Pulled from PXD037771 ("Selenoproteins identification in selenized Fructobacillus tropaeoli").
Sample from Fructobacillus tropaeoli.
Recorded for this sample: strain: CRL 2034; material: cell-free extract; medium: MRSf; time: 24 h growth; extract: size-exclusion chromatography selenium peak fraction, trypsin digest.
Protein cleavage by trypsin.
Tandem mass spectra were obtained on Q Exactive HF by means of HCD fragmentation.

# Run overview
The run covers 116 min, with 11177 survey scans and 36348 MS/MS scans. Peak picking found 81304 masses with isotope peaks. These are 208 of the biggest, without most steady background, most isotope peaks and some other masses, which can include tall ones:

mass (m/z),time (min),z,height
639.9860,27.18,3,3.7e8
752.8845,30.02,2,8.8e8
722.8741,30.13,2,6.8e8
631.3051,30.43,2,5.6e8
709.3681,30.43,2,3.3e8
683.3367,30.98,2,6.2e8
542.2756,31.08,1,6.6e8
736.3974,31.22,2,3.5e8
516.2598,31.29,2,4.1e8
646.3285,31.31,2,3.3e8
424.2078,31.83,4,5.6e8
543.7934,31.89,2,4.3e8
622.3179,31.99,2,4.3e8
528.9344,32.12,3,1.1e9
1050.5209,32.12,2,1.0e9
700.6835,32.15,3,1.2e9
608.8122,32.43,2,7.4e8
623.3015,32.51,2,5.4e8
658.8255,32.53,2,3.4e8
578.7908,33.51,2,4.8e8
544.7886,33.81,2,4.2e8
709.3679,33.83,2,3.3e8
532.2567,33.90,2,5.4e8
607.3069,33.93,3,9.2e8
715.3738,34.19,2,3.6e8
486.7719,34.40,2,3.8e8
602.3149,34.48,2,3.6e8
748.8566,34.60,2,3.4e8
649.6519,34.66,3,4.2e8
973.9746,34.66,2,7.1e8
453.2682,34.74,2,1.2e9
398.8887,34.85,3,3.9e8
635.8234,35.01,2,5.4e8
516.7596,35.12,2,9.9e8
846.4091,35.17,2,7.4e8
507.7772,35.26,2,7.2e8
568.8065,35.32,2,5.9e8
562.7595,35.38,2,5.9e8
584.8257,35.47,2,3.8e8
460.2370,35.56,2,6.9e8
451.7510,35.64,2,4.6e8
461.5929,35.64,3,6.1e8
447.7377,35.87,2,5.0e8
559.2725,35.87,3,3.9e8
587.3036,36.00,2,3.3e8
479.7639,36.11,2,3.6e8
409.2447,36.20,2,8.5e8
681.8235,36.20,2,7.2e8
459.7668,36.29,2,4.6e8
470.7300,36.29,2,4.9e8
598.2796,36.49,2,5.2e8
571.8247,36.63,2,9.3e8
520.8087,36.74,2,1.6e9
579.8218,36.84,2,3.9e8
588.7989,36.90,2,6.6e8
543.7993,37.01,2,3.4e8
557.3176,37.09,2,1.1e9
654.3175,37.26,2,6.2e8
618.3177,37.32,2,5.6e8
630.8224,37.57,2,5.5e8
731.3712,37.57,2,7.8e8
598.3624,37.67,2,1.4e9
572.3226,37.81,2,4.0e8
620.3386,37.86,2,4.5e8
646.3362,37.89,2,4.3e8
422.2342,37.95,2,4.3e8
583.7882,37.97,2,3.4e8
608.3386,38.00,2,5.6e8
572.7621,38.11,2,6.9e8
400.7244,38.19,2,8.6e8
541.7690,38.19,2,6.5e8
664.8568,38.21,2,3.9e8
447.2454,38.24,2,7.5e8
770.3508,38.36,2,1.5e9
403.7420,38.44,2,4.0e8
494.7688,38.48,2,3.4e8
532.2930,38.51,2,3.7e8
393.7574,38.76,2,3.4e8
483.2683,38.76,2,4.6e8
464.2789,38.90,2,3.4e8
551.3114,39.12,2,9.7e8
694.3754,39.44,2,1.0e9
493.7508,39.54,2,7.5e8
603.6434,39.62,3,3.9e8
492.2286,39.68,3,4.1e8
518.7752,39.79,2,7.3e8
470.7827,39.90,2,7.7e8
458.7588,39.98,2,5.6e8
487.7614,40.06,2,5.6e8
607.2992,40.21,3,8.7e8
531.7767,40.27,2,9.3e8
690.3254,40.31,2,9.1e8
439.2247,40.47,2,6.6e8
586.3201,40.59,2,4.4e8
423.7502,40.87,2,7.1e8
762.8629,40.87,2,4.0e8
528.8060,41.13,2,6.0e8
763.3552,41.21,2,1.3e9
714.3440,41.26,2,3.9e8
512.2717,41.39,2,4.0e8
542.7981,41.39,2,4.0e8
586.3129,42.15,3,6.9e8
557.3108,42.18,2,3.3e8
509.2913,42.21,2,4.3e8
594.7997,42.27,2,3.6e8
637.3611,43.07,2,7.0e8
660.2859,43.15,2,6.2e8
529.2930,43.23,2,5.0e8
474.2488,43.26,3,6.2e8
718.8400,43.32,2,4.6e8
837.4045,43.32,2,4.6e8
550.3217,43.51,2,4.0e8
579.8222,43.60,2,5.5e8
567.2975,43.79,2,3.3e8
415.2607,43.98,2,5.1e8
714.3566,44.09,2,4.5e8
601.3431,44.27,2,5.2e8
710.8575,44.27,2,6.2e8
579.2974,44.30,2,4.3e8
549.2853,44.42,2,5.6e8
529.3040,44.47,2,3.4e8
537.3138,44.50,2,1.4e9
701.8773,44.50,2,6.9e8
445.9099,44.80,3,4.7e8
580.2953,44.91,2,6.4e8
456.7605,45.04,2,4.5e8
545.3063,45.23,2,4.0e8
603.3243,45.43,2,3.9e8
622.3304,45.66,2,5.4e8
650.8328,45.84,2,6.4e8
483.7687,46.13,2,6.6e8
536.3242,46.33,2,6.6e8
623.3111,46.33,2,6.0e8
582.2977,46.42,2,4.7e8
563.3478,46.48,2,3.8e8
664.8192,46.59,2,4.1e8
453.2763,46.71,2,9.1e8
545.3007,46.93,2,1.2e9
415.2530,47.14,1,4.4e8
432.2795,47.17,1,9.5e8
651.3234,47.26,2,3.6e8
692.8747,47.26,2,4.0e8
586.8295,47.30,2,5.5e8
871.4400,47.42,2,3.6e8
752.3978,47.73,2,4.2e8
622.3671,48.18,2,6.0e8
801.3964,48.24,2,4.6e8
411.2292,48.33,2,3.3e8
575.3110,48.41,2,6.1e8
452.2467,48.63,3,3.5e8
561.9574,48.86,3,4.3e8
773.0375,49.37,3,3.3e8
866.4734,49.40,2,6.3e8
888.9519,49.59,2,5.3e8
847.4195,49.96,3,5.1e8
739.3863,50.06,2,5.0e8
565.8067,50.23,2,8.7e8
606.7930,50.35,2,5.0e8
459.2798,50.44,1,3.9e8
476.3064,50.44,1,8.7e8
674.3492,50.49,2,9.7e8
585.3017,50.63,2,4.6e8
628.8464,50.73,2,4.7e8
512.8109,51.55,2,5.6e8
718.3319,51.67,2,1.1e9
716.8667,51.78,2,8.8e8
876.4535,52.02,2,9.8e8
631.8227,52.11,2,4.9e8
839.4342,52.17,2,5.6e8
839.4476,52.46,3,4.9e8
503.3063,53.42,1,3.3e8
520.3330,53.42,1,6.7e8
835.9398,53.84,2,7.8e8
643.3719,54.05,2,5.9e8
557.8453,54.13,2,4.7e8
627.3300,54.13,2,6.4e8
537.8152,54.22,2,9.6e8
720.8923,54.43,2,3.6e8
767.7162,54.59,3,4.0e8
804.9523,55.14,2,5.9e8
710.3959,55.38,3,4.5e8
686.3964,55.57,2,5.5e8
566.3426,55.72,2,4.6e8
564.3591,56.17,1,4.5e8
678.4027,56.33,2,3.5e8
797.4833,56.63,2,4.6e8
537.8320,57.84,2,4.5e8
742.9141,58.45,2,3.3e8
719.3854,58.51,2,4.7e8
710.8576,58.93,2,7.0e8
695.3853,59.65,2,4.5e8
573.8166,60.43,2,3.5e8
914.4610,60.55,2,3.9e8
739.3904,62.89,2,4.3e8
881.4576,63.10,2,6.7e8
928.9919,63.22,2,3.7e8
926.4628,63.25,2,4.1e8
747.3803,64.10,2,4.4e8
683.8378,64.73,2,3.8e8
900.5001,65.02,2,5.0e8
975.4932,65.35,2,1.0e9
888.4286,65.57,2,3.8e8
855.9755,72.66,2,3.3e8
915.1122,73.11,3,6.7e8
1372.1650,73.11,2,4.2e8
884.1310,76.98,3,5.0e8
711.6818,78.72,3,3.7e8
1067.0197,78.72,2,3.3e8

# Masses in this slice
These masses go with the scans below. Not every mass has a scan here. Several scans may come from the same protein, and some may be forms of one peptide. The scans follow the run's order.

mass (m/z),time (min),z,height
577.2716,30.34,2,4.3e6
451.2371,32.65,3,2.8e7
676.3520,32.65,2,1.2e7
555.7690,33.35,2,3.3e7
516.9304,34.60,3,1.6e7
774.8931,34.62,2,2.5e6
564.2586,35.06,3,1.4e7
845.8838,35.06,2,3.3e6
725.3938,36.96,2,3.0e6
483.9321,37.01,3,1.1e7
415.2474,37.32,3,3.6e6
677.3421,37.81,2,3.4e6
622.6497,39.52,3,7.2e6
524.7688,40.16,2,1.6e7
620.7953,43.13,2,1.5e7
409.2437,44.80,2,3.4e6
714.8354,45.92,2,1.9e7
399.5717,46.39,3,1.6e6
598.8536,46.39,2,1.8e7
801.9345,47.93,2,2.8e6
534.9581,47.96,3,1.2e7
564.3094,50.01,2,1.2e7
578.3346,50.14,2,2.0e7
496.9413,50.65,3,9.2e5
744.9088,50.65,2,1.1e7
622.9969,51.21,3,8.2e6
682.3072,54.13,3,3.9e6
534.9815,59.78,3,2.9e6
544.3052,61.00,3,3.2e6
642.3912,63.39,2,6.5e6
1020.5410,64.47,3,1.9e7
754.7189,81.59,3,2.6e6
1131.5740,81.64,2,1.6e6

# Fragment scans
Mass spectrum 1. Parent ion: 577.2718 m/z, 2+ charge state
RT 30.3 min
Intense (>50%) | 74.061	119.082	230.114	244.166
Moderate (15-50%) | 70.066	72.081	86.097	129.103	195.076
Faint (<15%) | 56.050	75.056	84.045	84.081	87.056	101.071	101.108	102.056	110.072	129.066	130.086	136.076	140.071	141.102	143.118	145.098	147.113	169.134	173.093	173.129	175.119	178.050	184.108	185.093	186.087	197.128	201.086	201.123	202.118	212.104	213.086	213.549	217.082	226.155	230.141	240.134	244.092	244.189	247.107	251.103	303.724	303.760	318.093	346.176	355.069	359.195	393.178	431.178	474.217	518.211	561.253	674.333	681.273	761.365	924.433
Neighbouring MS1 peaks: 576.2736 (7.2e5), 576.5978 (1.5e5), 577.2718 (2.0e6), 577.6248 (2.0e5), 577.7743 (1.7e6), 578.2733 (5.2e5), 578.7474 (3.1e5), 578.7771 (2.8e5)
Fragment annotation: 244.166 y2 | 230.114 b2 | 74.061 a1 | 70.066 imm P | 86.097 imm L/I | 129.103 y1-H2O | 136.076 imm Y | 84.045 imm Q-NH3 | 226.155 y2-H2O | 147.113 y1 | 84.081 imm K-NH3 | 212.104 b2-H2O | 101.071 imm Q | 561.253 y5 | 202.118 a2 | 761.365 y7 | 201.123 SL internal | 431.178 LSDD internal | 393.178 b3 | 251.103 YS internal | 359.195 y3 | 213.086 b2-NH3 | 130.086 y1-NH3 | 674.333 y6 | 318.093 SDD internal | 101.108 imm K | 924.433 y8 | 173.129 SL-CO internal | 474.217 y4
Proposed peptides: {"TQYSLSDDPK": 0.99}

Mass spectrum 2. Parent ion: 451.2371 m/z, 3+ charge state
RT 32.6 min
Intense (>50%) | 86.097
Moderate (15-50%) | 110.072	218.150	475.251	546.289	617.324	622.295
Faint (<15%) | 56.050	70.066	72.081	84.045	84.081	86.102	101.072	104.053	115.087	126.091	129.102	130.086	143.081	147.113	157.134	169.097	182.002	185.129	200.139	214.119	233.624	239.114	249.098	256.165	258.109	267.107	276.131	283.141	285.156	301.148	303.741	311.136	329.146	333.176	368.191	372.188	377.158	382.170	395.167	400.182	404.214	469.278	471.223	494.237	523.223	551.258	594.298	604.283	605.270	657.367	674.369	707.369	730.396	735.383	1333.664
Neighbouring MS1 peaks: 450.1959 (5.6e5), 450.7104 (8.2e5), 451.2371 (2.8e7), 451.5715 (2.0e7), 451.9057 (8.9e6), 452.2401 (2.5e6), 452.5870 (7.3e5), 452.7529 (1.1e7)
Fragment annotation: 86.097 imm L/I | 622.295 b6 | 218.150 y2 | 546.289 y6 | 475.251 y5 | 617.324 y7 | 110.072 imm H | 143.081 AA internal | 72.081 imm V | 404.214 y4 | 551.258 b5 | 395.167 b3 | 129.102 y1-H2O | 115.087 AA-CO internal | 147.113 y1 | 333.176 y3 | 258.109 EQ internal | 267.107 b2 | 157.134 AL-CO internal | 329.146 AAAD internal | 377.158 b3-H2O | 84.081 imm K-NH3 | 214.119 AAA internal | 735.383 b7 | 185.129 AL internal | 494.237 b4 | 200.139 y2-H2O | 130.086 y1-NH3 | 594.298 b13-H2O^2 | 604.283 b6-H2O | 276.131 b5^2 | 368.191 b7^2 | 249.098 b2-H2O | 605.270 b6-NH3 | 285.156 QVG internal | 239.114 a2 | 84.045 imm E-H2O | 256.165 ALA internal | 101.072 imm Q
Proposed peptides: {"HEQVGALAAAADAK": 0.99}

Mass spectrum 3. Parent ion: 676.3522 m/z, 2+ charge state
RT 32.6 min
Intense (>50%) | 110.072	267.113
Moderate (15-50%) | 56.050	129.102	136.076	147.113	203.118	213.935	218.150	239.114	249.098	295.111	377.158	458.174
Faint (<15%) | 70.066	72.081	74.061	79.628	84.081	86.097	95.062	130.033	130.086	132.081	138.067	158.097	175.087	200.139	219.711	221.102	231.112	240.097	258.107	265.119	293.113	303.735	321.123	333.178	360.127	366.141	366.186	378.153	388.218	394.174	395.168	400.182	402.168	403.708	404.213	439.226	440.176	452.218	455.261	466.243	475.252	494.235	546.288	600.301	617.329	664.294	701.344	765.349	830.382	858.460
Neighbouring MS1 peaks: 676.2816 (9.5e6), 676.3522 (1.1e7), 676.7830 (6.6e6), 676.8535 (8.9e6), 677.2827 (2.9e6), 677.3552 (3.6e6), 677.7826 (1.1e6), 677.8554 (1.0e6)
Same neutral mass as scan 2, in a different charge state and at about the same time. Recurring here: that scan's b4, y1, y2, y3, y4, y5, y6 and y7.
Fragment annotation: 267.113 b2 | 110.072 imm H | 218.150 y2 | 377.158 b3-H2O | 147.113 y1 | 129.102 y1-H2O | 239.114 a2 | 249.098 b2-H2O | 130.086 y1-NH3 | 395.168 b3 | 600.301 y7-NH3 | 333.178 y3 | 404.213 y4 | 84.081 imm K-NH3 | 258.107 EQ internal | 475.252 y5 | 494.235 b4 | 546.288 y6 | 200.139 y2-H2O | 86.097 imm L/I | 439.226 b9^2 | 466.243 b10-NH3^2 | 72.081 imm V | 617.329 y7 | 240.097 EQ-H2O internal | 858.460 y10 | 403.708 b8^2
Proposed peptides: {"HEQVGALAAAADAK": 0.99}
Further peaks fit a co-eluting peptide: M(+15.99)FYETPDSM(+15.99)AK (2+, m/z 676.28): 295.111 b2 | 452.218 y4 | 458.174 b3 | 664.294 y6 | 765.349 y7

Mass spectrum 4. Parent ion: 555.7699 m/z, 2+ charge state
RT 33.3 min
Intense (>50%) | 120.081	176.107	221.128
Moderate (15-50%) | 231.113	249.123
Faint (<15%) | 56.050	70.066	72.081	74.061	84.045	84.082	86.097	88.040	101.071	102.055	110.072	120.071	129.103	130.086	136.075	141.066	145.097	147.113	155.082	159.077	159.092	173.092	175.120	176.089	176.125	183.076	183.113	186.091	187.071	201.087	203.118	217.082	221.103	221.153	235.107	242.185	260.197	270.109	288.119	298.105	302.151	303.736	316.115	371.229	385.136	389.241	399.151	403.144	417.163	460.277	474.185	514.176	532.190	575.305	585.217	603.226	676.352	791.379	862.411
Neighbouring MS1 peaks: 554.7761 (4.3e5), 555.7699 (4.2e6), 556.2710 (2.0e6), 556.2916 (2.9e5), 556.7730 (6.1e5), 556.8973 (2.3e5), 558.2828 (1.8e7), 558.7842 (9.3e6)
Fragment annotation: 120.081 imm F | 221.128 a2 | 231.113 b2-H2O | 249.123 b2 | 86.097 imm L/I | 260.197 y2 | 147.113 y1 | 460.277 y4 | 145.097 TA-CO internal | 129.103 y1-H2O | 173.092 TA internal | 74.061 imm T | 676.352 y6 | 130.086 y1-NH3 | 302.151 b3-H2O | 288.119 TAD internal | 862.411 y8 | 84.082 imm K-NH3 | 403.144 ADTD internal | 316.115 DAE internal | 791.379 y7 | 187.071 AD internal | 417.163 TDAE internal | 84.045 imm E-H2O | 155.082 TA-H2O internal | 102.055 imm E | 389.241 y3 | 371.229 y3-H2O | 217.082 DT internal | 575.305 y5 | 159.077 AD-CO internal | 298.105 DAE-H2O internal | 201.087 AE internal | 183.076 AE-H2O internal | 88.040 imm D | 270.109 TAD-H2O internal | 242.185 y2-H2O
Proposed peptides: {"FTADTDAEIK": 0.99}

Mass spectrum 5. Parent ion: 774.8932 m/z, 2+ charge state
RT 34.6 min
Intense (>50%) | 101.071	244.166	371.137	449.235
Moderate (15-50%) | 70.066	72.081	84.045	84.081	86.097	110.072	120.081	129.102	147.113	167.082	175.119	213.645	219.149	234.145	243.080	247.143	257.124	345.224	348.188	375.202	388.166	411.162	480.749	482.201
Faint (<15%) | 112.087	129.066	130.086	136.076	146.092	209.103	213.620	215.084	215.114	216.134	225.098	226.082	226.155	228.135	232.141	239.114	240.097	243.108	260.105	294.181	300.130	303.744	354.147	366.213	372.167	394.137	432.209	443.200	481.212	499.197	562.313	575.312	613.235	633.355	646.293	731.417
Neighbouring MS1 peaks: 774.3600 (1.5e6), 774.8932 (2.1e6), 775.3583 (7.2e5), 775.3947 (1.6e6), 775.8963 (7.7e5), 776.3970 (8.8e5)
Fragment annotation: 101.071 imm Q | 219.149 a2 | 120.081 imm F | 84.045 imm E-H2O | 345.224 y3 | 175.119 y1 | 375.202 b3 | 72.081 imm V | 480.749 y8^2 | 86.097 imm L/I | 247.143 b2 | 112.087 imm R-NH3 | 232.141 y2 | 575.312 y5 | 366.213 y6^2 | 215.114 y2-NH3 | 731.417 y6
Proposed peptides: {"FVQVDNDRTELGR": 0.99}

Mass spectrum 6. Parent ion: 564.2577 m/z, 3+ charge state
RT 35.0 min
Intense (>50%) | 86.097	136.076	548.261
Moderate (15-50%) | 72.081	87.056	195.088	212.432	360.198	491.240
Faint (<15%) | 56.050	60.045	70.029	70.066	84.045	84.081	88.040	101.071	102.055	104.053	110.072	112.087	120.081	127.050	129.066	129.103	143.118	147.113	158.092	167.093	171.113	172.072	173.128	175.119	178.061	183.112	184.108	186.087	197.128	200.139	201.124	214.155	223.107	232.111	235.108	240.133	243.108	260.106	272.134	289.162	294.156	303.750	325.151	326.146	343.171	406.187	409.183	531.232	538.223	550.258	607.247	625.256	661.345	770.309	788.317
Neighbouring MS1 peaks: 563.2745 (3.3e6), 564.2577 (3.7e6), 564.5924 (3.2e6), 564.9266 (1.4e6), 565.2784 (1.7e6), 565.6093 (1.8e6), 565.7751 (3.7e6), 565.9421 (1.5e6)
Fragment annotation: 86.097 imm L/I | 136.076 imm Y | 548.261 y5 | 195.088 b2 | 360.198 y3 | 87.056 imm N | 72.081 imm V | 491.240 y4 | 175.119 y1 | 101.071 AG-CO internal | 625.256 b6 | 294.156 b3 | 172.072 GN internal | 104.053 imm M | 110.072 imm H | 607.247 b6-H2O | 661.345 y6 | 409.183 b4 | 243.108 AGN internal | 272.134 y2-NH3 | 167.093 a2 | 289.162 y2 | 129.066 AG internal | 143.118 LG-CO internal | 538.223 b5 | 84.045 imm E-H2O | 343.171 y3-NH3 | 171.113 LG internal | 60.045 imm S | 112.087 imm R-NH3 | 88.040 imm D | 102.055 imm E | 260.106 GMA internal | 531.232 y5-NH3 | 770.309 b7-H2O | 158.092 y1-NH3 | 186.087 AN internal | 788.317 b7 | 235.108 YA internal
Proposed peptides: {"GHVDESYAGNLGMANR": 0.99}

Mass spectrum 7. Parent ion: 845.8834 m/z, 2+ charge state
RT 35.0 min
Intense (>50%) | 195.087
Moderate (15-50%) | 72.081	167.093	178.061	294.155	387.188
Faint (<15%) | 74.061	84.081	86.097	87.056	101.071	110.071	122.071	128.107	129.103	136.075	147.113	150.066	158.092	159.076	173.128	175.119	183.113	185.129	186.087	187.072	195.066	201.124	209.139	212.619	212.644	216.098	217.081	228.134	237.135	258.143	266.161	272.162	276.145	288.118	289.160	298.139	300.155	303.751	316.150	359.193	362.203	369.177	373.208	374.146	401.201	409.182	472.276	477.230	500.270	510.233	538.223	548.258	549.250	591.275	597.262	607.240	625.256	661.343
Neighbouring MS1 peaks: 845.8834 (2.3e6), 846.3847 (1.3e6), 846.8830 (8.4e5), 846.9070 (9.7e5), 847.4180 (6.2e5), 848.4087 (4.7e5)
The same neutral mass as scan 6, at another charge and at about the same time. The peaks in common include scan 6's b3, b4, b5, b6, y1, y2, y5 and y6.
Fragment annotation: 195.087 b2 | 294.155 b3 | 72.081 imm V | 167.093 a2 | 409.182 b4 | 86.097 imm L/I | 110.071 imm H | 538.223 b5 | 548.258 y5 | 175.119 y1 | 276.145 b3-H2O | 266.161 a3 | 625.256 b6 | 209.139 HV-CO internal | 510.233 a5 | 237.135 HV internal | 158.092 y1-NH3 | 228.134 NL internal | 374.146 GMAN internal | 289.160 y2 | 661.343 y6 | 217.081 ES internal | 186.087 AN internal | 87.056 imm N | 136.075 imm Y | 597.262 a6 | 607.240 b6-H2O
Proposed peptides: {"GHVDESYAGNLGMANR": 0.99}

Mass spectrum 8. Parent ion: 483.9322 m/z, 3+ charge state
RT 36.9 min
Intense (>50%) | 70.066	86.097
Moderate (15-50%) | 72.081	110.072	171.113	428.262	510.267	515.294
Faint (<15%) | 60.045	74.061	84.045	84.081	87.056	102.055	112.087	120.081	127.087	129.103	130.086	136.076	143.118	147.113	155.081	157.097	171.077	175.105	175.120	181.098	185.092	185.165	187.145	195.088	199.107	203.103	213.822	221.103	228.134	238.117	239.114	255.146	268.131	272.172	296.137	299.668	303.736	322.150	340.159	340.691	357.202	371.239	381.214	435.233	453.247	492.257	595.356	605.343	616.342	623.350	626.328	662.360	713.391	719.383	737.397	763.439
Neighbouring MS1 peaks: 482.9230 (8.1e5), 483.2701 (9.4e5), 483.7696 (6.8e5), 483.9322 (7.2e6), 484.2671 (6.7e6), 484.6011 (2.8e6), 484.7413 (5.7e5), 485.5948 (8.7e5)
Fragment annotation: 70.066 imm P | 86.097 imm L/I | 110.072 imm H | 515.294 y5 | 428.262 y4 | 510.267 b5 | 72.081 imm V | 171.113 IG internal | 272.172 y2 | 616.342 y6 | 255.146 y2-NH3 | 239.114 b2 | 129.103 GV-CO internal | 492.257 b5-H2O | 157.097 GV internal | 203.103 TT internal | 181.098 PT-H2O internal | 199.107 PT internal | 74.061 imm T | 713.391 y7 | 127.087 GP-CO internal | 737.397 b8 | 357.202 y7^2 | 155.081 GP internal | 175.120 y1 | 143.118 IG-CO internal | 623.350 b6 | 435.233 b4-H2O | 371.239 y3 | 228.134 GLG internal | 322.150 b3-H2O | 605.343 b6-H2O | 60.045 imm S | 340.691 b7^2 | 299.668 y6-H2O^2 | 185.092 TT-H2O internal | 595.356 a6 | 340.159 b3 | 719.383 b8-H2O | 453.247 b4 | 112.087 imm R-NH3 | 662.360 b7-H2O | 221.103 b2-H2O
Proposed peptides: {"HTTIGLGGPTSGVPR": 0.99}

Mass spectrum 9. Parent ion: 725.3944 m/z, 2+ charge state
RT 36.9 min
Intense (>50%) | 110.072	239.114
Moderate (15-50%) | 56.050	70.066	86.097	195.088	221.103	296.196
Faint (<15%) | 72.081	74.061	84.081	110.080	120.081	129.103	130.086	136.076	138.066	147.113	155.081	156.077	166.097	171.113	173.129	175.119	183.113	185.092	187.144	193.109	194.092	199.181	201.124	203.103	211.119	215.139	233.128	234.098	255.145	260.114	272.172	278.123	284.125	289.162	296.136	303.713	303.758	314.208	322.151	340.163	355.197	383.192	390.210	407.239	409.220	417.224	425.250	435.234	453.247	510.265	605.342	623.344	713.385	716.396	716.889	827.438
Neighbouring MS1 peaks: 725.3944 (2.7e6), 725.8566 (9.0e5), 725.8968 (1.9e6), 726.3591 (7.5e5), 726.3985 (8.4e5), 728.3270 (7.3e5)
Same neutral mass as scan 8, at another charge and at about the same time. The peaks in common include that scan's b2, b3, b4, b5, b6, y1, y2 and y7.
Fragment annotation: 110.072 imm H | 239.114 b2 | 86.097 imm L/I | 70.066 imm P | 221.103 b2-H2O | 211.119 a2 | 435.234 b4-H2O | 72.081 imm V | 322.151 b3-H2O | 272.172 y2 | 255.145 y2-NH3 | 340.163 b3 | 827.438 y9 | 716.396 parent-H2O^2 | 155.081 GP internal | 453.247 b4 | 175.119 y1 | 187.144 TI-CO internal | 716.889 parent-NH3^2 | 425.250 a4 | 510.265 b5 | 215.139 TI internal | 185.092 TT-H2O internal | 203.103 TT internal | 171.113 IG internal | 74.061 imm T | 605.342 b6-H2O | 623.344 b6 | 713.385 y7
Proposed peptides: {"HTTIGLGGPTSGVPR": 0.99}

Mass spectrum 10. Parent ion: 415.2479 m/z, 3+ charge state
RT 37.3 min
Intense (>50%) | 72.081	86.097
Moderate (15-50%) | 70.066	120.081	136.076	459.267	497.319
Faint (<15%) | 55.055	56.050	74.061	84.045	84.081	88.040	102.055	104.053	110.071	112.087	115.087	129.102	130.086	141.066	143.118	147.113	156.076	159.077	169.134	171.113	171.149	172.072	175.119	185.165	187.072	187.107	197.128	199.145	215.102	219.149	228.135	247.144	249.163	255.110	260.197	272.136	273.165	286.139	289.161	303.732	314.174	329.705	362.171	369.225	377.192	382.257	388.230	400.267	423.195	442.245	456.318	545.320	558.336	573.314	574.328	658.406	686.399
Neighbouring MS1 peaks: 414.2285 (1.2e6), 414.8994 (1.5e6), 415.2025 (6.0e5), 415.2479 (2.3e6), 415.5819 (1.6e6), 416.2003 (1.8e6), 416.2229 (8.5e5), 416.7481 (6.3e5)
Fragment annotation: 72.081 imm V | 86.097 imm L/I | 459.267 y4 | 70.066 imm P | 136.076 imm Y | 175.119 y1 | 388.230 y3 | 573.314 b5 | 558.336 y5 | 686.399 b6 | 658.406 a6 | 143.118 VA-CO internal | 272.136 y2-NH3 | 289.161 y2 | 545.320 a5 | 377.192 b3 | 171.113 VA internal | 112.087 imm R-NH3 | 197.128 PV internal | 169.134 PV-CO internal | 442.245 y4-NH3
Proposed peptides: {"YGRPVLVAVNR": 0.99}

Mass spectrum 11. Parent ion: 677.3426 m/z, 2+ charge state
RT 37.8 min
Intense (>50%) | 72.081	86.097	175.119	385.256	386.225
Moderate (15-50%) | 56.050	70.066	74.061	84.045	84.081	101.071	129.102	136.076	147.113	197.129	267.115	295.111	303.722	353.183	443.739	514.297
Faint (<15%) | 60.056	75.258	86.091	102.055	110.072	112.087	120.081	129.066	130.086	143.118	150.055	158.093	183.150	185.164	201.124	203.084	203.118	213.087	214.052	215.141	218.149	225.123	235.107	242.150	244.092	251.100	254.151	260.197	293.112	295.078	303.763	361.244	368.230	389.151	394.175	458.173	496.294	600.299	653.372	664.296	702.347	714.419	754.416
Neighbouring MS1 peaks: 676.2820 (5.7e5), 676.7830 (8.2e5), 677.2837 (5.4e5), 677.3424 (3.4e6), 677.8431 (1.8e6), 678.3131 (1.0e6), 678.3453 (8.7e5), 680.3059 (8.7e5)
Fragment annotation: 175.119 y1 | 385.256 y3 | 386.225 y6^2 | 86.097 imm L/I | 70.066 imm P | 101.071 imm Q | 443.739 y7^2 | 197.129 a2 | 74.061 imm T | 353.183 b3 | 84.045 a1 | 514.297 y4 | 225.123 b2 | 368.230 y3-NH3 | 158.093 y1-NH3 | 112.087 imm R-NH3 | 242.150 LQ internal | 653.372 y5-NH3 | 244.092 QD internal | 102.055 imm E | 496.294 y4-H2O | 754.416 y6-NH3
Proposed peptides: {"(-17.03)-QLQDDTREPLR": 0.99}

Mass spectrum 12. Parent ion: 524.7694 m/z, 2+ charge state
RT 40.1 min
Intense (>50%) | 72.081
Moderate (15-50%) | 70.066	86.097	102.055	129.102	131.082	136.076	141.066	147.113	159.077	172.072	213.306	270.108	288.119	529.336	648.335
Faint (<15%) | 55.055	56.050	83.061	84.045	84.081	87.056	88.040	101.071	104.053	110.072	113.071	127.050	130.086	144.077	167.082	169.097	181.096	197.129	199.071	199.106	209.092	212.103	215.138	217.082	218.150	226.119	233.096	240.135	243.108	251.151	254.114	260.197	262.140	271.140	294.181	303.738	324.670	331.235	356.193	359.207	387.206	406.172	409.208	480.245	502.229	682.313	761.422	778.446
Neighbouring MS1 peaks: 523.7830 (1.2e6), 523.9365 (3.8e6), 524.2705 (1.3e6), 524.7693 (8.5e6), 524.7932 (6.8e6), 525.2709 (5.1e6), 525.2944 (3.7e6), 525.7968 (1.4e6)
Fragment annotation: 102.055 imm E | 270.108 b3-H2O | 648.335 y6 | 86.097 imm L/I | 141.066 b2-H2O | 147.113 y1 | 70.066 imm P | 129.102 y1-H2O | 159.077 b2 | 288.119 b3 | 131.082 a2 | 88.040 imm D | 240.135 PAA internal | 84.045 imm E-H2O | 130.086 y1-NH3 | 502.229 PAAFD internal | 409.208 y3 | 84.081 imm K-NH3 | 480.245 y4 | 262.140 y2 | 387.206 PAAF internal | 324.670 y6^2 | 761.422 y7
Proposed peptides: {"ASELPAAFDK": 0.99}

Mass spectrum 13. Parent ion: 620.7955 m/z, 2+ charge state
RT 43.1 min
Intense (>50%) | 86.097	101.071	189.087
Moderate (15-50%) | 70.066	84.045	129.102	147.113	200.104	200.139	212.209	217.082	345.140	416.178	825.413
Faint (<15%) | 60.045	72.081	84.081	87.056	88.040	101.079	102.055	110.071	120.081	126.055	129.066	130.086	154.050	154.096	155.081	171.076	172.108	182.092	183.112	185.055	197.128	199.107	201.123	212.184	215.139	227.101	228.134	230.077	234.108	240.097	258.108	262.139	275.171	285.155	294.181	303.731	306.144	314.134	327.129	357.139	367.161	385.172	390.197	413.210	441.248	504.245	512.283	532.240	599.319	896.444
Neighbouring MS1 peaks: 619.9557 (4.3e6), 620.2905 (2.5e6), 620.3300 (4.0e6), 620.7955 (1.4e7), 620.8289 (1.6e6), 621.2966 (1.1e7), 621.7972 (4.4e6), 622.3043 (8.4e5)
Fragment annotation: 101.071 imm Q | 189.087 a2 | 217.082 b2 | 345.140 b3 | 70.066 imm P | 84.045 imm E-H2O | 147.113 y1 | 825.413 y7 | 416.178 b4 | 129.102 y1-H2O | 294.181 y2 | 441.248 y3 | 599.319 y5 | 60.045 a1 | 84.081 imm K-NH3 | 130.086 y1-NH3 | 120.081 imm F | 385.172 APES internal | 504.245 y9-NH3^2 | 532.240 PESAF internal | 102.055 imm E | 413.210 y7^2 | 314.134 PES internal | 327.129 b3-H2O | 512.283 y4 | 896.444 y8 | 306.144 SAF internal
Proposed peptides: {"SEQAPESAFFK": 0.99}

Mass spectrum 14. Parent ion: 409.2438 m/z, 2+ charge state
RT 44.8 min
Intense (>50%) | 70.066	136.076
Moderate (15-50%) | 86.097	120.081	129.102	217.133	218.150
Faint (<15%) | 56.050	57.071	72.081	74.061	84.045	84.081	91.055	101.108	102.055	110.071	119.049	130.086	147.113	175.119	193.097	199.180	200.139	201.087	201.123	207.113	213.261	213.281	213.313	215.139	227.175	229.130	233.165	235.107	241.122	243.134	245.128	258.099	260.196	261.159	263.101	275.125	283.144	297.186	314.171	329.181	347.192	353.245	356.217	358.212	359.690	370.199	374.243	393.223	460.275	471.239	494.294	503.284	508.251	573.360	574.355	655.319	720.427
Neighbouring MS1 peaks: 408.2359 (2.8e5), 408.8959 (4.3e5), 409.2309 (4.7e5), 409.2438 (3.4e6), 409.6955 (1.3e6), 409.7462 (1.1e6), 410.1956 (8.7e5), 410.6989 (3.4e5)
Fragment annotation: 70.066 imm P | 86.097 imm L/I | 217.133 a2 | 120.081 imm F | 218.150 y2 | 129.102 y1-H2O | 84.081 imm K-NH3 | 147.113 y1 | 245.128 b2 | 130.086 y1-NH3 | 573.360 y5 | 329.181 y3-H2O | 347.192 y3 | 358.212 b3 | 460.275 y4 | 720.427 y6 | 227.175 LI internal | 261.159 FL internal | 102.055 imm E | 199.180 LI-CO internal | 84.045 imm E-H2O | 200.139 y2-H2O | 314.171 IEA internal | 243.134 IE internal | 356.217 LIE internal | 233.165 FL-CO internal | 374.243 FLI internal | 201.087 EA internal | 201.123 y2-NH3 | 215.139 IE-CO internal | 101.108 imm K | 503.284 FLIE internal
Proposed peptides: {"PFLIEAK": 0.99}

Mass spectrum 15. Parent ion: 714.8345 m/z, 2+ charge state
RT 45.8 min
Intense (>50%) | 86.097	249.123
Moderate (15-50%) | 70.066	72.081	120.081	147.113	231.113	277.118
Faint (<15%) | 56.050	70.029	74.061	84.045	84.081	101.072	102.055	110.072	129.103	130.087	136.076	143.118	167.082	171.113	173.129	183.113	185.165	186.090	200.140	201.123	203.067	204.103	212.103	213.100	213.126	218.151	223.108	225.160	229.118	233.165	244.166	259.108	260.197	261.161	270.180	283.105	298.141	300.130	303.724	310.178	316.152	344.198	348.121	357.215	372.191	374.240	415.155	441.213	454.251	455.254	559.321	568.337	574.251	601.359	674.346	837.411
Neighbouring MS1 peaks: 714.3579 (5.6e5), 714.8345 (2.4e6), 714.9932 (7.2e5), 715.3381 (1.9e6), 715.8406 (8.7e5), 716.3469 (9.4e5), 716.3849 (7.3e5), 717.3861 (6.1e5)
Fragment annotation: 86.097 imm L/I | 249.123 a2 | 277.118 b2 | 120.081 imm F | 147.113 y1 | 559.321 y5 | 129.103 y1-H2O | 259.108 b2-H2O | 233.165 FL-CO internal | 136.076 imm Y | 374.240 y3 | 229.118 LD internal | 674.346 y6 | 201.123 LD-CO internal | 372.191 b3-H2O | 84.081 imm K-NH3 | 130.087 y1-NH3 | 203.067 DS internal | 102.055 a1 | 260.197 y2 | 316.152 LDS internal | 101.072 imm Q | 84.045 imm E-H2O | 298.141 LDS-H2O internal | 837.411 y7 | 261.161 FL internal | 357.215 y3-NH3 | 300.130 GQN internal | 574.251 b5-H2O | 415.155 DGQN internal
Proposed peptides: {"EFLDSYDGQNLK": 0.99}

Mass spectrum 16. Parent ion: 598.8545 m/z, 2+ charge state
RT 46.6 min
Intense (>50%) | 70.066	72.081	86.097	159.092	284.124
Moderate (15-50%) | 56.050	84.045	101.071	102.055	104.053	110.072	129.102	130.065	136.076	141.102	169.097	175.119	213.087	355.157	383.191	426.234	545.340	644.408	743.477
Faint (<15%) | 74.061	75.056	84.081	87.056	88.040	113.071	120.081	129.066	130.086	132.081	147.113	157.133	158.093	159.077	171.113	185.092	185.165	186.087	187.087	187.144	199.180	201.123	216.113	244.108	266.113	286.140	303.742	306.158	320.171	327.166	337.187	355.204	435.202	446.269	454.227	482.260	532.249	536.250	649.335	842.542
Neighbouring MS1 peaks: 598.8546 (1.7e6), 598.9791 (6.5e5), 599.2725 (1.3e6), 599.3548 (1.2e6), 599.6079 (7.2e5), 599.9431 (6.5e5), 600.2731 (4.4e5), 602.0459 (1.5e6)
Fragment annotation: 70.066 imm P | 284.124 b3 | 72.081 imm V | 743.477 y7 | 644.408 y6 | 355.157 b4 | 141.102 a2 | 426.234 a5 | 383.191 PDAV internal | 175.119 y1 | 545.340 y5 | 169.097 b2 | 454.227 b5 | 446.269 y4 | 327.166 a4 | 842.542 y8 | 74.061 imm T | 266.113 b3-H2O | 158.093 y1-NH3 | 88.040 imm D | 482.260 PDAVV internal | 286.140 DAV internal
Proposed peptides: {"APDAVVVVATVR": 0.99}

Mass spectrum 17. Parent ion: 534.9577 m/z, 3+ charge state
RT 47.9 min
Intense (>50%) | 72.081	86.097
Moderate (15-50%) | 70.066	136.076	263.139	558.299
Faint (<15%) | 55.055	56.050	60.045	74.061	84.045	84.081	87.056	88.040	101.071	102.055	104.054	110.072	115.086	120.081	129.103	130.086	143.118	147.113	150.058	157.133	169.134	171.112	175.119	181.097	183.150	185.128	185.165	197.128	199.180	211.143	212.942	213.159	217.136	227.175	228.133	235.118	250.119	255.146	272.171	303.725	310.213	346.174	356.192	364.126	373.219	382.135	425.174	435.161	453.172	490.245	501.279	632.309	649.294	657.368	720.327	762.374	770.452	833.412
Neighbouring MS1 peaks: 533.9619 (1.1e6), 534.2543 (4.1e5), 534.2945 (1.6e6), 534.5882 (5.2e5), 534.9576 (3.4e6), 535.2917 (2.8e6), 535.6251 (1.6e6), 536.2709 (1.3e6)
Fragment annotation: 86.097 imm L/I | 72.081 imm V | 558.299 y5 | 70.066 imm P | 657.368 y6 | 453.172 b4 | 255.146 y2-NH3 | 185.165 VL-CO internal | 157.133 LA-CO internal | 175.119 y1 | 501.279 y4 | 74.061 imm T | 110.072 imm H | 272.171 y2 | 649.294 b6 | 382.135 b3 | 435.161 b4-H2O | 185.128 LA internal | 102.055 a1 | 833.412 b8 | 762.374 b7 | 197.128 PV internal | 101.071 imm Q | 84.045 imm E-H2O | 373.219 y3 | 770.452 y7 | 213.159 VL internal | 169.134 PV-CO internal | 364.126 b3-H2O | 310.213 PVL internal | 425.174 a4 | 88.040 imm D | 356.192 y3-NH3
Proposed peptides: {"EDHAPVLALVGQTPR": 0.99}

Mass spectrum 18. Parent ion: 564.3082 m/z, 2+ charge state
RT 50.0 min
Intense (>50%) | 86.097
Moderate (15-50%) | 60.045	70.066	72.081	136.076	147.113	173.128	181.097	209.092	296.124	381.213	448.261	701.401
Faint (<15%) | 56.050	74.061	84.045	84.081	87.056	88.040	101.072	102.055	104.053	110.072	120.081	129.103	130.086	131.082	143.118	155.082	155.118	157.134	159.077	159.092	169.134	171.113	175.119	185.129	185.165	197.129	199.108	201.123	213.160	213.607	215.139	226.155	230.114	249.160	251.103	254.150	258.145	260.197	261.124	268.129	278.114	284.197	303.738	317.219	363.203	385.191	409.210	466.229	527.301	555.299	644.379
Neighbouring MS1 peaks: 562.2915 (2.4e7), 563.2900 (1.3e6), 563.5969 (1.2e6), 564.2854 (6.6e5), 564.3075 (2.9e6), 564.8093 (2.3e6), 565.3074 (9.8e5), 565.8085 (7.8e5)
Fragment annotation: 86.097 imm L/I | 70.066 imm P | 173.128 SL-CO internal | 701.401 y7 | 72.081 imm V | 209.092 b2-H2O | 60.045 imm S | 296.124 b3-H2O | 448.261 y4 | 147.113 y1 | 644.379 y6 | 129.103 y1-H2O | 317.219 y3 | 84.081 imm K-NH3 | 201.123 SL internal | 130.086 y1-NH3 | 102.055 a1 | 84.045 imm E-H2O | 169.134 PV-CO internal | 199.108 a2 | 466.229 b5-H2O | 409.210 b4-H2O | 143.118 LG-CO internal | 104.053 imm M | 254.150 GPV internal | 385.191 GPVM internal | 197.129 PV internal | 260.197 y2 | 171.113 LG internal | 155.082 GP internal | 258.145 SLG internal | 555.299 parent-H2O^2
Proposed peptides: {"EPSLGPVMGLK": 0.99}

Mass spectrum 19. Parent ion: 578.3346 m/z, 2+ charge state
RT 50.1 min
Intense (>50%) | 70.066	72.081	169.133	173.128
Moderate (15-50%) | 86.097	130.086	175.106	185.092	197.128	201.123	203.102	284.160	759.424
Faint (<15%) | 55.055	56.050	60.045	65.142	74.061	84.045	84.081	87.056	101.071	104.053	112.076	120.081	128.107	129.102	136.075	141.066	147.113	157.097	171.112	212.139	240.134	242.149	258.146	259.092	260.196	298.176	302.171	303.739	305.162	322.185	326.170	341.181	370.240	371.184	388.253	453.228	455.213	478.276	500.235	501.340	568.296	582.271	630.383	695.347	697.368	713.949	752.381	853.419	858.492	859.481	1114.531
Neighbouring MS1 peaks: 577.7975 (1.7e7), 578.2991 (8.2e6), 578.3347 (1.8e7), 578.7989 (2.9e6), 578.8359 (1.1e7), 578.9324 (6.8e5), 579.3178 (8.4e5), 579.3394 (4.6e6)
Fragment annotation: 70.066 imm P | 173.128 a2 | 169.133 PV-CO internal | 72.081 imm V | 86.097 imm L/I | 197.128 PV internal | 201.123 b2 | 130.086 y1-NH3 | 759.424 y6 | 147.113 y1 | 129.102 y1-H2O | 478.276 y8^2 | 260.196 y2 | 455.213 PVEE internal | 501.340 y4 | 858.492 y7 | 388.253 y3 | 326.170 PVE internal | 630.383 y5 | 84.045 imm E-H2O | 500.235 EELQ internal | 101.071 imm Q | 84.081 imm K-NH3 | 259.092 EE internal | 568.296 PVEEL internal | 242.149 LQ internal | 60.045 a1 | 298.176 b3
Proposed peptides: {"SLPVEELQLK": 0.99}

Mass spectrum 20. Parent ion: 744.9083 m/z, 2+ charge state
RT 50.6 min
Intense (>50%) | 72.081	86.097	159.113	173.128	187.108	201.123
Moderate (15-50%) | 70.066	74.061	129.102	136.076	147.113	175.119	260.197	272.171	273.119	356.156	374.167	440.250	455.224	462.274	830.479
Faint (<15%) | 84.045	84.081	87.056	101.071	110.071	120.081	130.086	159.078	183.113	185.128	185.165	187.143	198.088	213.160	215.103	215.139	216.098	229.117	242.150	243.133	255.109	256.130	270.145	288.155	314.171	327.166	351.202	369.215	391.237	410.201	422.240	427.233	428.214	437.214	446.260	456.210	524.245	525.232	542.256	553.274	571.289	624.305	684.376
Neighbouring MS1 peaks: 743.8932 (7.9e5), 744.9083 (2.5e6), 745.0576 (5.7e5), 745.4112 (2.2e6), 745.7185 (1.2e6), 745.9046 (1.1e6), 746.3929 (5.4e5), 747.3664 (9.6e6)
Fragment annotation: 159.113 a2 | 173.128 VT-CO internal | 187.108 b2 | 72.081 imm V | 201.123 VT internal | 86.097 imm L/I | 830.479 y8 | 273.119 TGN internal | 147.113 y1 | 462.274 y4 | 260.197 y2 | 74.061 imm T | 70.066 imm P | 129.102 y1-H2O | 374.167 TGNT internal | 440.250 PASIA internal | 288.155 b3 | 87.056 imm N | 571.289 PASIAM internal | 327.166 b4-H2O | 391.237 y3 | 270.145 b3-H2O | 84.081 imm K-NH3 | 542.256 b6-H2O | 130.086 y1-NH3 | 216.098 NT internal | 255.109 TGN-H2O internal | 159.078 TG internal | 198.088 NT-H2O internal | 185.128 IA internal | 369.215 TVPA internal | 256.130 PAS internal | 183.113 VT-H2O internal
Proposed peptides: {"SVTGNTVPASIAMLK": 0.99}

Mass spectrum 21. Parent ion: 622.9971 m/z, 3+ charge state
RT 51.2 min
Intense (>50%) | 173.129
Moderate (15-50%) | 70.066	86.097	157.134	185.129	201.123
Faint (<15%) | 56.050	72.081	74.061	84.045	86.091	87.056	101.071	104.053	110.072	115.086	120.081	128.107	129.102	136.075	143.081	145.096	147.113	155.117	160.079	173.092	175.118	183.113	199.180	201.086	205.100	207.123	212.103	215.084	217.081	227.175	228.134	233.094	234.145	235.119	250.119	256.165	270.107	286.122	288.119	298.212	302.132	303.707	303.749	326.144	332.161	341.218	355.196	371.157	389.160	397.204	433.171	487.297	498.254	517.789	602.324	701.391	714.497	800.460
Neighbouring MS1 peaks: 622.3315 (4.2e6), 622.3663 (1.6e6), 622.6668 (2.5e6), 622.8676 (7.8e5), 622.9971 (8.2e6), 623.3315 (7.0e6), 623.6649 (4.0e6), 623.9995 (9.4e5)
Fragment annotation: 173.129 a2 | 86.097 imm L/I | 201.123 b2 | 157.134 AI-CO internal | 185.129 AI internal | 70.066 imm P | 104.053 imm M | 72.081 imm V | 101.071 imm Q | 235.119 PH internal | 487.297 y4 | 74.061 a1 | 173.092 TA internal | 175.118 y1 | 701.391 y6 | 517.789 y9^2 | 205.100 MT-CO internal | 602.324 y5 | 201.086 AE internal | 110.072 imm H | 233.094 MT internal | 270.107 AES-H2O internal | 288.119 AES internal | 84.045 imm E-H2O | 215.084 MT-H2O internal | 433.171 MTAE internal | 800.460 y7 | 217.081 ES internal | 302.132 TAE internal | 183.113 b2-H2O | 145.096 TA-CO internal | 207.123 PH-CO internal | 332.161 b3
Proposed peptides: {"TVMTAESLPHVVDQAIR": 0.99}

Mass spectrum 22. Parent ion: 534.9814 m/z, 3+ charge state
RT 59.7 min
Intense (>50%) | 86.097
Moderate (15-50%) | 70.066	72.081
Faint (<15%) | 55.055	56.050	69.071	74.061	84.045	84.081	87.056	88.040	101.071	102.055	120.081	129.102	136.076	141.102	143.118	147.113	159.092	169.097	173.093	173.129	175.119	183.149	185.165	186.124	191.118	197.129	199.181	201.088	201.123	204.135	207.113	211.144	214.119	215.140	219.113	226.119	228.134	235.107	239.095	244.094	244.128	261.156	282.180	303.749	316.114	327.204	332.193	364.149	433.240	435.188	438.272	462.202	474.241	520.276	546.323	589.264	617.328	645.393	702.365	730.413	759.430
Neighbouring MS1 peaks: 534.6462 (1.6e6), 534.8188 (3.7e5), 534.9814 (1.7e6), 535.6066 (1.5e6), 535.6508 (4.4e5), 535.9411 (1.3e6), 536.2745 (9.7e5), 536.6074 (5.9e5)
Fragment annotation: 86.097 imm L/I | 70.066 imm P | 72.081 imm V | 433.240 y4 | 84.081 imm K-NH3 | 546.323 y5 | 129.102 y1-H2O | 520.276 b4 | 87.056 imm N | 261.156 y2 | 730.413 b6 | 228.134 IN internal | 186.124 NV-CO internal | 332.193 y3 | 147.113 y1 | 214.119 NV internal | 617.328 b5 | 244.128 y2-NH3 | 215.140 IT internal | 211.144 LP internal | 136.076 imm Y | 759.430 y7 | 183.149 LP-CO internal | 645.393 y6 | 327.204 INV internal | 197.129 IT-H2O internal | 173.093 TA internal | 74.061 y1^2 | 88.040 imm D | 438.272 PIIN internal
Proposed peptides: {"KYDLPIINVITANK isolated at M+1": 0.99}

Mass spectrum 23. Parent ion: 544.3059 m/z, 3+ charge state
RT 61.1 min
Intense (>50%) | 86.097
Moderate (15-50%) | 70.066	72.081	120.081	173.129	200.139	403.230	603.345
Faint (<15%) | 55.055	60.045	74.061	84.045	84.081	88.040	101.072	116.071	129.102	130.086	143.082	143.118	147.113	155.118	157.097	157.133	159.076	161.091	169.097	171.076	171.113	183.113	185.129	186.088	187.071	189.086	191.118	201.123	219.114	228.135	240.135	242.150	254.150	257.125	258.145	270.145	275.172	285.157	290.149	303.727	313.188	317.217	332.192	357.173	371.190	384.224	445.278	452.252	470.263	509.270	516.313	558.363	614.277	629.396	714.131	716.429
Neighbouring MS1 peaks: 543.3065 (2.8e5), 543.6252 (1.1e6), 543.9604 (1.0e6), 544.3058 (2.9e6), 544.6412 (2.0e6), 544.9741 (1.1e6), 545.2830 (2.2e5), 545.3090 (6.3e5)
Fragment annotation: 86.097 imm L/I | 72.081 imm V | 603.345 y6 | 403.230 y4 | 173.129 TV-CO internal | 201.123 TV internal | 129.102 y1-H2O | 147.113 y1 | 332.192 y3 | 189.086 b2 | 161.091 a2 | 371.190 b4-H2O | 516.313 y5 | 270.145 b3-H2O | 187.071 AD internal | 258.145 y2-NH3 | 183.113 TV-H2O internal | 130.086 y1-NH3 | 157.133 LA-CO internal | 143.118 GL-CO internal | 88.040 imm D | 716.429 y7 | 171.113 GL internal | 171.076 b2-H2O | 84.081 imm K-NH3 | 242.150 GLA internal | 185.129 LA internal | 101.072 imm Q | 470.263 b5-H2O | 157.097 VG internal | 159.076 AD-CO internal | 74.061 y1^2 | 60.045 a1 | 275.172 y2 | 257.125 AGQ internal | 186.088 GQ internal | 84.045 imm Q-NH3
Proposed peptides: {"STVTVGLADALSLAGQK": 0.99}
Further peaks fit a co-eluting peptide: NLGVDDPAAFALQAVK (3+, m/z 543.63): 228.135 b2 | 285.157 b3 | 317.217 y3 | 384.224 b4 | 445.278 y4 | 558.363 y5 | 614.277 b6 | 629.396 y6

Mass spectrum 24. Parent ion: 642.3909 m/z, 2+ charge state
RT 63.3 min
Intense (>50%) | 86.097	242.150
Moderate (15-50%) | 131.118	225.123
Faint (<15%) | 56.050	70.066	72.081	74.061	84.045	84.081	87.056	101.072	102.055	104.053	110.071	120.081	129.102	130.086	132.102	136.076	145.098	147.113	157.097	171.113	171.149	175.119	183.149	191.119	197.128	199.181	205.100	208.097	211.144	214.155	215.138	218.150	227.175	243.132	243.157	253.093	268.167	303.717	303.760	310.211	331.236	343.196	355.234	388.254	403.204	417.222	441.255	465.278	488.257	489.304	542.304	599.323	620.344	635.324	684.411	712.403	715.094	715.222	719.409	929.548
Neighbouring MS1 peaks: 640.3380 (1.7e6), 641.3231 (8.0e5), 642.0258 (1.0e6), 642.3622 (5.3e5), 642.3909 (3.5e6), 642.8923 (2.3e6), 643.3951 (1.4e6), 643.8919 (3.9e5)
Fragment annotation: 242.150 b2 | 86.097 imm L/I | 225.123 b2-NH3 | 70.066 imm P | 72.081 imm V | 211.144 IP internal | 183.149 IP-CO internal | 310.211 PLV internal | 355.234 b3 | 214.155 a2 | 620.344 y6 | 388.254 y4 | 489.304 y5 | 929.548 y9 | 129.102 y1-H2O | 104.053 imm M | 719.409 y7 | 84.081 imm K-NH3 | 74.061 imm T | 101.072 imm Q | 84.045 imm Q-NH3 | 147.113 y1 | 599.323 PLVMTG internal | 218.150 y2 | 465.278 y9^2 | 343.196 TGLA internal | 130.086 y1-NH3 | 441.255 PLVM internal | 403.204 MTGL internal | 171.113 GL internal | 542.304 PLVMT internal | 331.236 y3
Proposed peptides: {"LQIPLVMTGLAK": 0.99}

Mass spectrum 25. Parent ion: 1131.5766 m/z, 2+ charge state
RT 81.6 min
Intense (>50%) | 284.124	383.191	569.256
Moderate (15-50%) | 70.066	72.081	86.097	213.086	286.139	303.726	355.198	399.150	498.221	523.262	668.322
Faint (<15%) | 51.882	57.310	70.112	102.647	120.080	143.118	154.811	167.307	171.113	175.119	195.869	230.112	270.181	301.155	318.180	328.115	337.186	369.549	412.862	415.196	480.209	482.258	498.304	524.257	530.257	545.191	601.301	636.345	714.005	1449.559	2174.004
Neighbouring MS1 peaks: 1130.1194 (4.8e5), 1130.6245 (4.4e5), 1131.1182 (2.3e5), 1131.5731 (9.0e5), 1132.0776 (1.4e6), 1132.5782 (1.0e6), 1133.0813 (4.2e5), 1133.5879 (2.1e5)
Fragment annotation: 284.124 ADP internal | 383.191 b4 | 569.256 b6 | 355.198 a4 | 213.086 DP internal | 72.081 imm V | 286.139 b3 | 399.150 ADPD internal | 86.097 imm L/I | 668.322 b7 | 498.221 b5 | 70.066 imm P | 523.262 y4 | 601.301 PDAVFA internal | 636.345 y5 | 328.115 DPD internal | 530.257 PDAVF internal | 175.119 y1 | 480.209 b5-H2O | 171.113 b2 | 318.180 AVF internal | 120.080 imm F | 143.118 a2
Proposed peptides: {"VADPDAVFAIDIGDNIINSFR": 0.90}

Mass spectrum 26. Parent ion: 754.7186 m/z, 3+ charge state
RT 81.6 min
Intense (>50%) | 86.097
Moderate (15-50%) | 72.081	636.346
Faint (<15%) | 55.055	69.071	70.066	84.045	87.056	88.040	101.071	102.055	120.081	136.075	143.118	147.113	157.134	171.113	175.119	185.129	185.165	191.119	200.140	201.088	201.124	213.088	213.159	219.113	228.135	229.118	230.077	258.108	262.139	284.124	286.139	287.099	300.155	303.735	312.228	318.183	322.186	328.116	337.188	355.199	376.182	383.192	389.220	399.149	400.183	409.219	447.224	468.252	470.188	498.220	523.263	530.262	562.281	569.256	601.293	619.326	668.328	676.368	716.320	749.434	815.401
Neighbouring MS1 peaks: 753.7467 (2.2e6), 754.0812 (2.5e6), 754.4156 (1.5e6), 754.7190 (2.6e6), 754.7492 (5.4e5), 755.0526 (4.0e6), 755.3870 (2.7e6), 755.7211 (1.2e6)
The same neutral mass as scan 25, in a different charge state and at about the same time. Recurring here: scan 25's b3, b4, b5, b6, b7, y1, y4 and y5.
Fragment annotation: 86.097 imm L/I | 72.081 imm V | 636.346 y5 | 120.081 imm F | 523.263 y4 | 171.113 b2 | 284.124 ADP internal | 286.139 b3 | 383.192 b4 | 201.124 ID-CO internal | 143.118 a2 | 569.256 b6 | 668.328 b7 | 229.118 ID internal | 409.219 y3 | 175.119 y1 | 447.224 FAID internal | 355.199 a4 | 70.066 imm P | 219.113 FA internal | 87.056 imm N | 300.155 AID internal | 399.149 ADPD internal | 498.220 b5 | 322.186 y2 | 213.088 DP internal | 287.099 GDN internal | 157.134 AI-CO internal | 88.040 imm D | 185.129 AI internal | 400.183 IGDN internal | 749.434 y6 | 200.140 NI-CO internal | 530.262 PDAVF internal | 389.220 AVFA internal | 228.135 NI internal | 318.183 AVF internal | 328.116 DPD internal | 230.077 DN internal | 191.119 FA-CO internal
Proposed peptides: {"VADPDAVFAIDIGDNIINSFR": 0.99}

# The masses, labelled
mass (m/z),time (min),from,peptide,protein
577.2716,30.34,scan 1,TQYSLSDDPK,fhs
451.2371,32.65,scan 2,HEQVGALAAAADAK,Pyruvate oxidase (A0ABN9YQ60)
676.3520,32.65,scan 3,HEQVGALAAAADAK,Pyruvate oxidase (A0ABN9YQ60)
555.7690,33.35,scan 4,FTADTDAEIK,fhs
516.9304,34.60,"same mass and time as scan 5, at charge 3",FVQVDNDRTELGR,Pyruvate oxidase (A0ABN9YQ60)
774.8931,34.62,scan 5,FVQVDNDRTELGR,Pyruvate oxidase (A0ABN9YQ60)
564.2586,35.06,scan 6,GHVDESYAGNLGMANR,Pyruvate oxidase (A0ABN9YQ60)
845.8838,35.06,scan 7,GHVDESYAGNLGMANR,Pyruvate oxidase (A0ABN9YQ60)
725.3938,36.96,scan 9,HTTIGLGGPTSGVPR,fhs
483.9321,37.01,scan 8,HTTIGLGGPTSGVPR,fhs
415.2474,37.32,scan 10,YGRPVLVAVNR,fhs
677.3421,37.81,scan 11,(-17.03)-QLQDDTREPLR,Pyruvate oxidase (A0ABN9YQ60)
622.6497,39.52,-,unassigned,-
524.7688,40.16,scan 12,ASELPAAFDK,Pyruvate oxidase (A0ABN9YQ60)
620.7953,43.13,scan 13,SEQAPESAFFK,Pyruvate oxidase (A0ABN9YQ60)
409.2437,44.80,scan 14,PFLIEAK,Pyruvate oxidase (A0ABN9YQ60)
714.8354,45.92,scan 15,EFLDSYDGQNLK,Pyruvate oxidase (A0ABN9YQ60)
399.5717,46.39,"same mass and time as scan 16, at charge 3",APDAVVVVATVR,fhs
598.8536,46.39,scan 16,APDAVVVVATVR,fhs
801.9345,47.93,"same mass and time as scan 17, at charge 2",EDHAPVLALVGQTPR,Pyruvate oxidase (A0ABN9YQ60)
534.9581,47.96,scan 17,EDHAPVLALVGQTPR,Pyruvate oxidase (A0ABN9YQ60)
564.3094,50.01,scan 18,EPSLGPVMGLK,fhs
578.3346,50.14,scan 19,SLPVEELQLK,Pyruvate oxidase (A0ABN9YQ60)
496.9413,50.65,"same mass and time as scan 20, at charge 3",SVTGNTVPASIAMLK,Pyruvate oxidase (A0ABN9YQ60)
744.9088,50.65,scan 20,SVTGNTVPASIAMLK,Pyruvate oxidase (A0ABN9YQ60)
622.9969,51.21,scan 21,TVMTAESLPHVVDQAIR,Pyruvate oxidase (A0ABN9YQ60)
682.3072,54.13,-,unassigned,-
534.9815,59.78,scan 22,KYDLPIINVITANK isolated at M+1,Pyruvate oxidase (A0ABN9YQ60)
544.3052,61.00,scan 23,STVTVGLADALSLAGQK,fhs
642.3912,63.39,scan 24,LQIPLVMTGLAK,Pyruvate oxidase (A0ABN9YQ60)
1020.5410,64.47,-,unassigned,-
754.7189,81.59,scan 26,VADPDAVFAIDIGDNIINSFR,Pyruvate oxidase (A0ABN9YQ60)
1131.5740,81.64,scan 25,VADPDAVFAIDIGDNIINSFR,Pyruvate oxidase (A0ABN9YQ60)

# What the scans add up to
- Scans 1, 4, 8, 9, 10, 16, 18 and 23: 7 peptides of Formate--tetrahydrofolate ligase (fhs, A0A3F3H3C6). These scans cover residues 73-89, 96-106, 177-191, 322-333, 371-391 and 490-499 of its 557 residues.
- Scans 2, 3, 5, 6, 7, 11, 12, 13, 14, 15, 17, 19, 20, 21, 22, 24, 25 and 26: 15 peptides of Pyruvate oxidase (R53137_KAKDMLNK_00674, A0ABN9YQ60). These scans cover residues 2-16, 55-68, 96-110, 136-152, 235-262, 299-311, 334-344, 359-369, 380-400, 459-472, 515-524, 534-540, 546-555 and 583-594 of its 607 residues.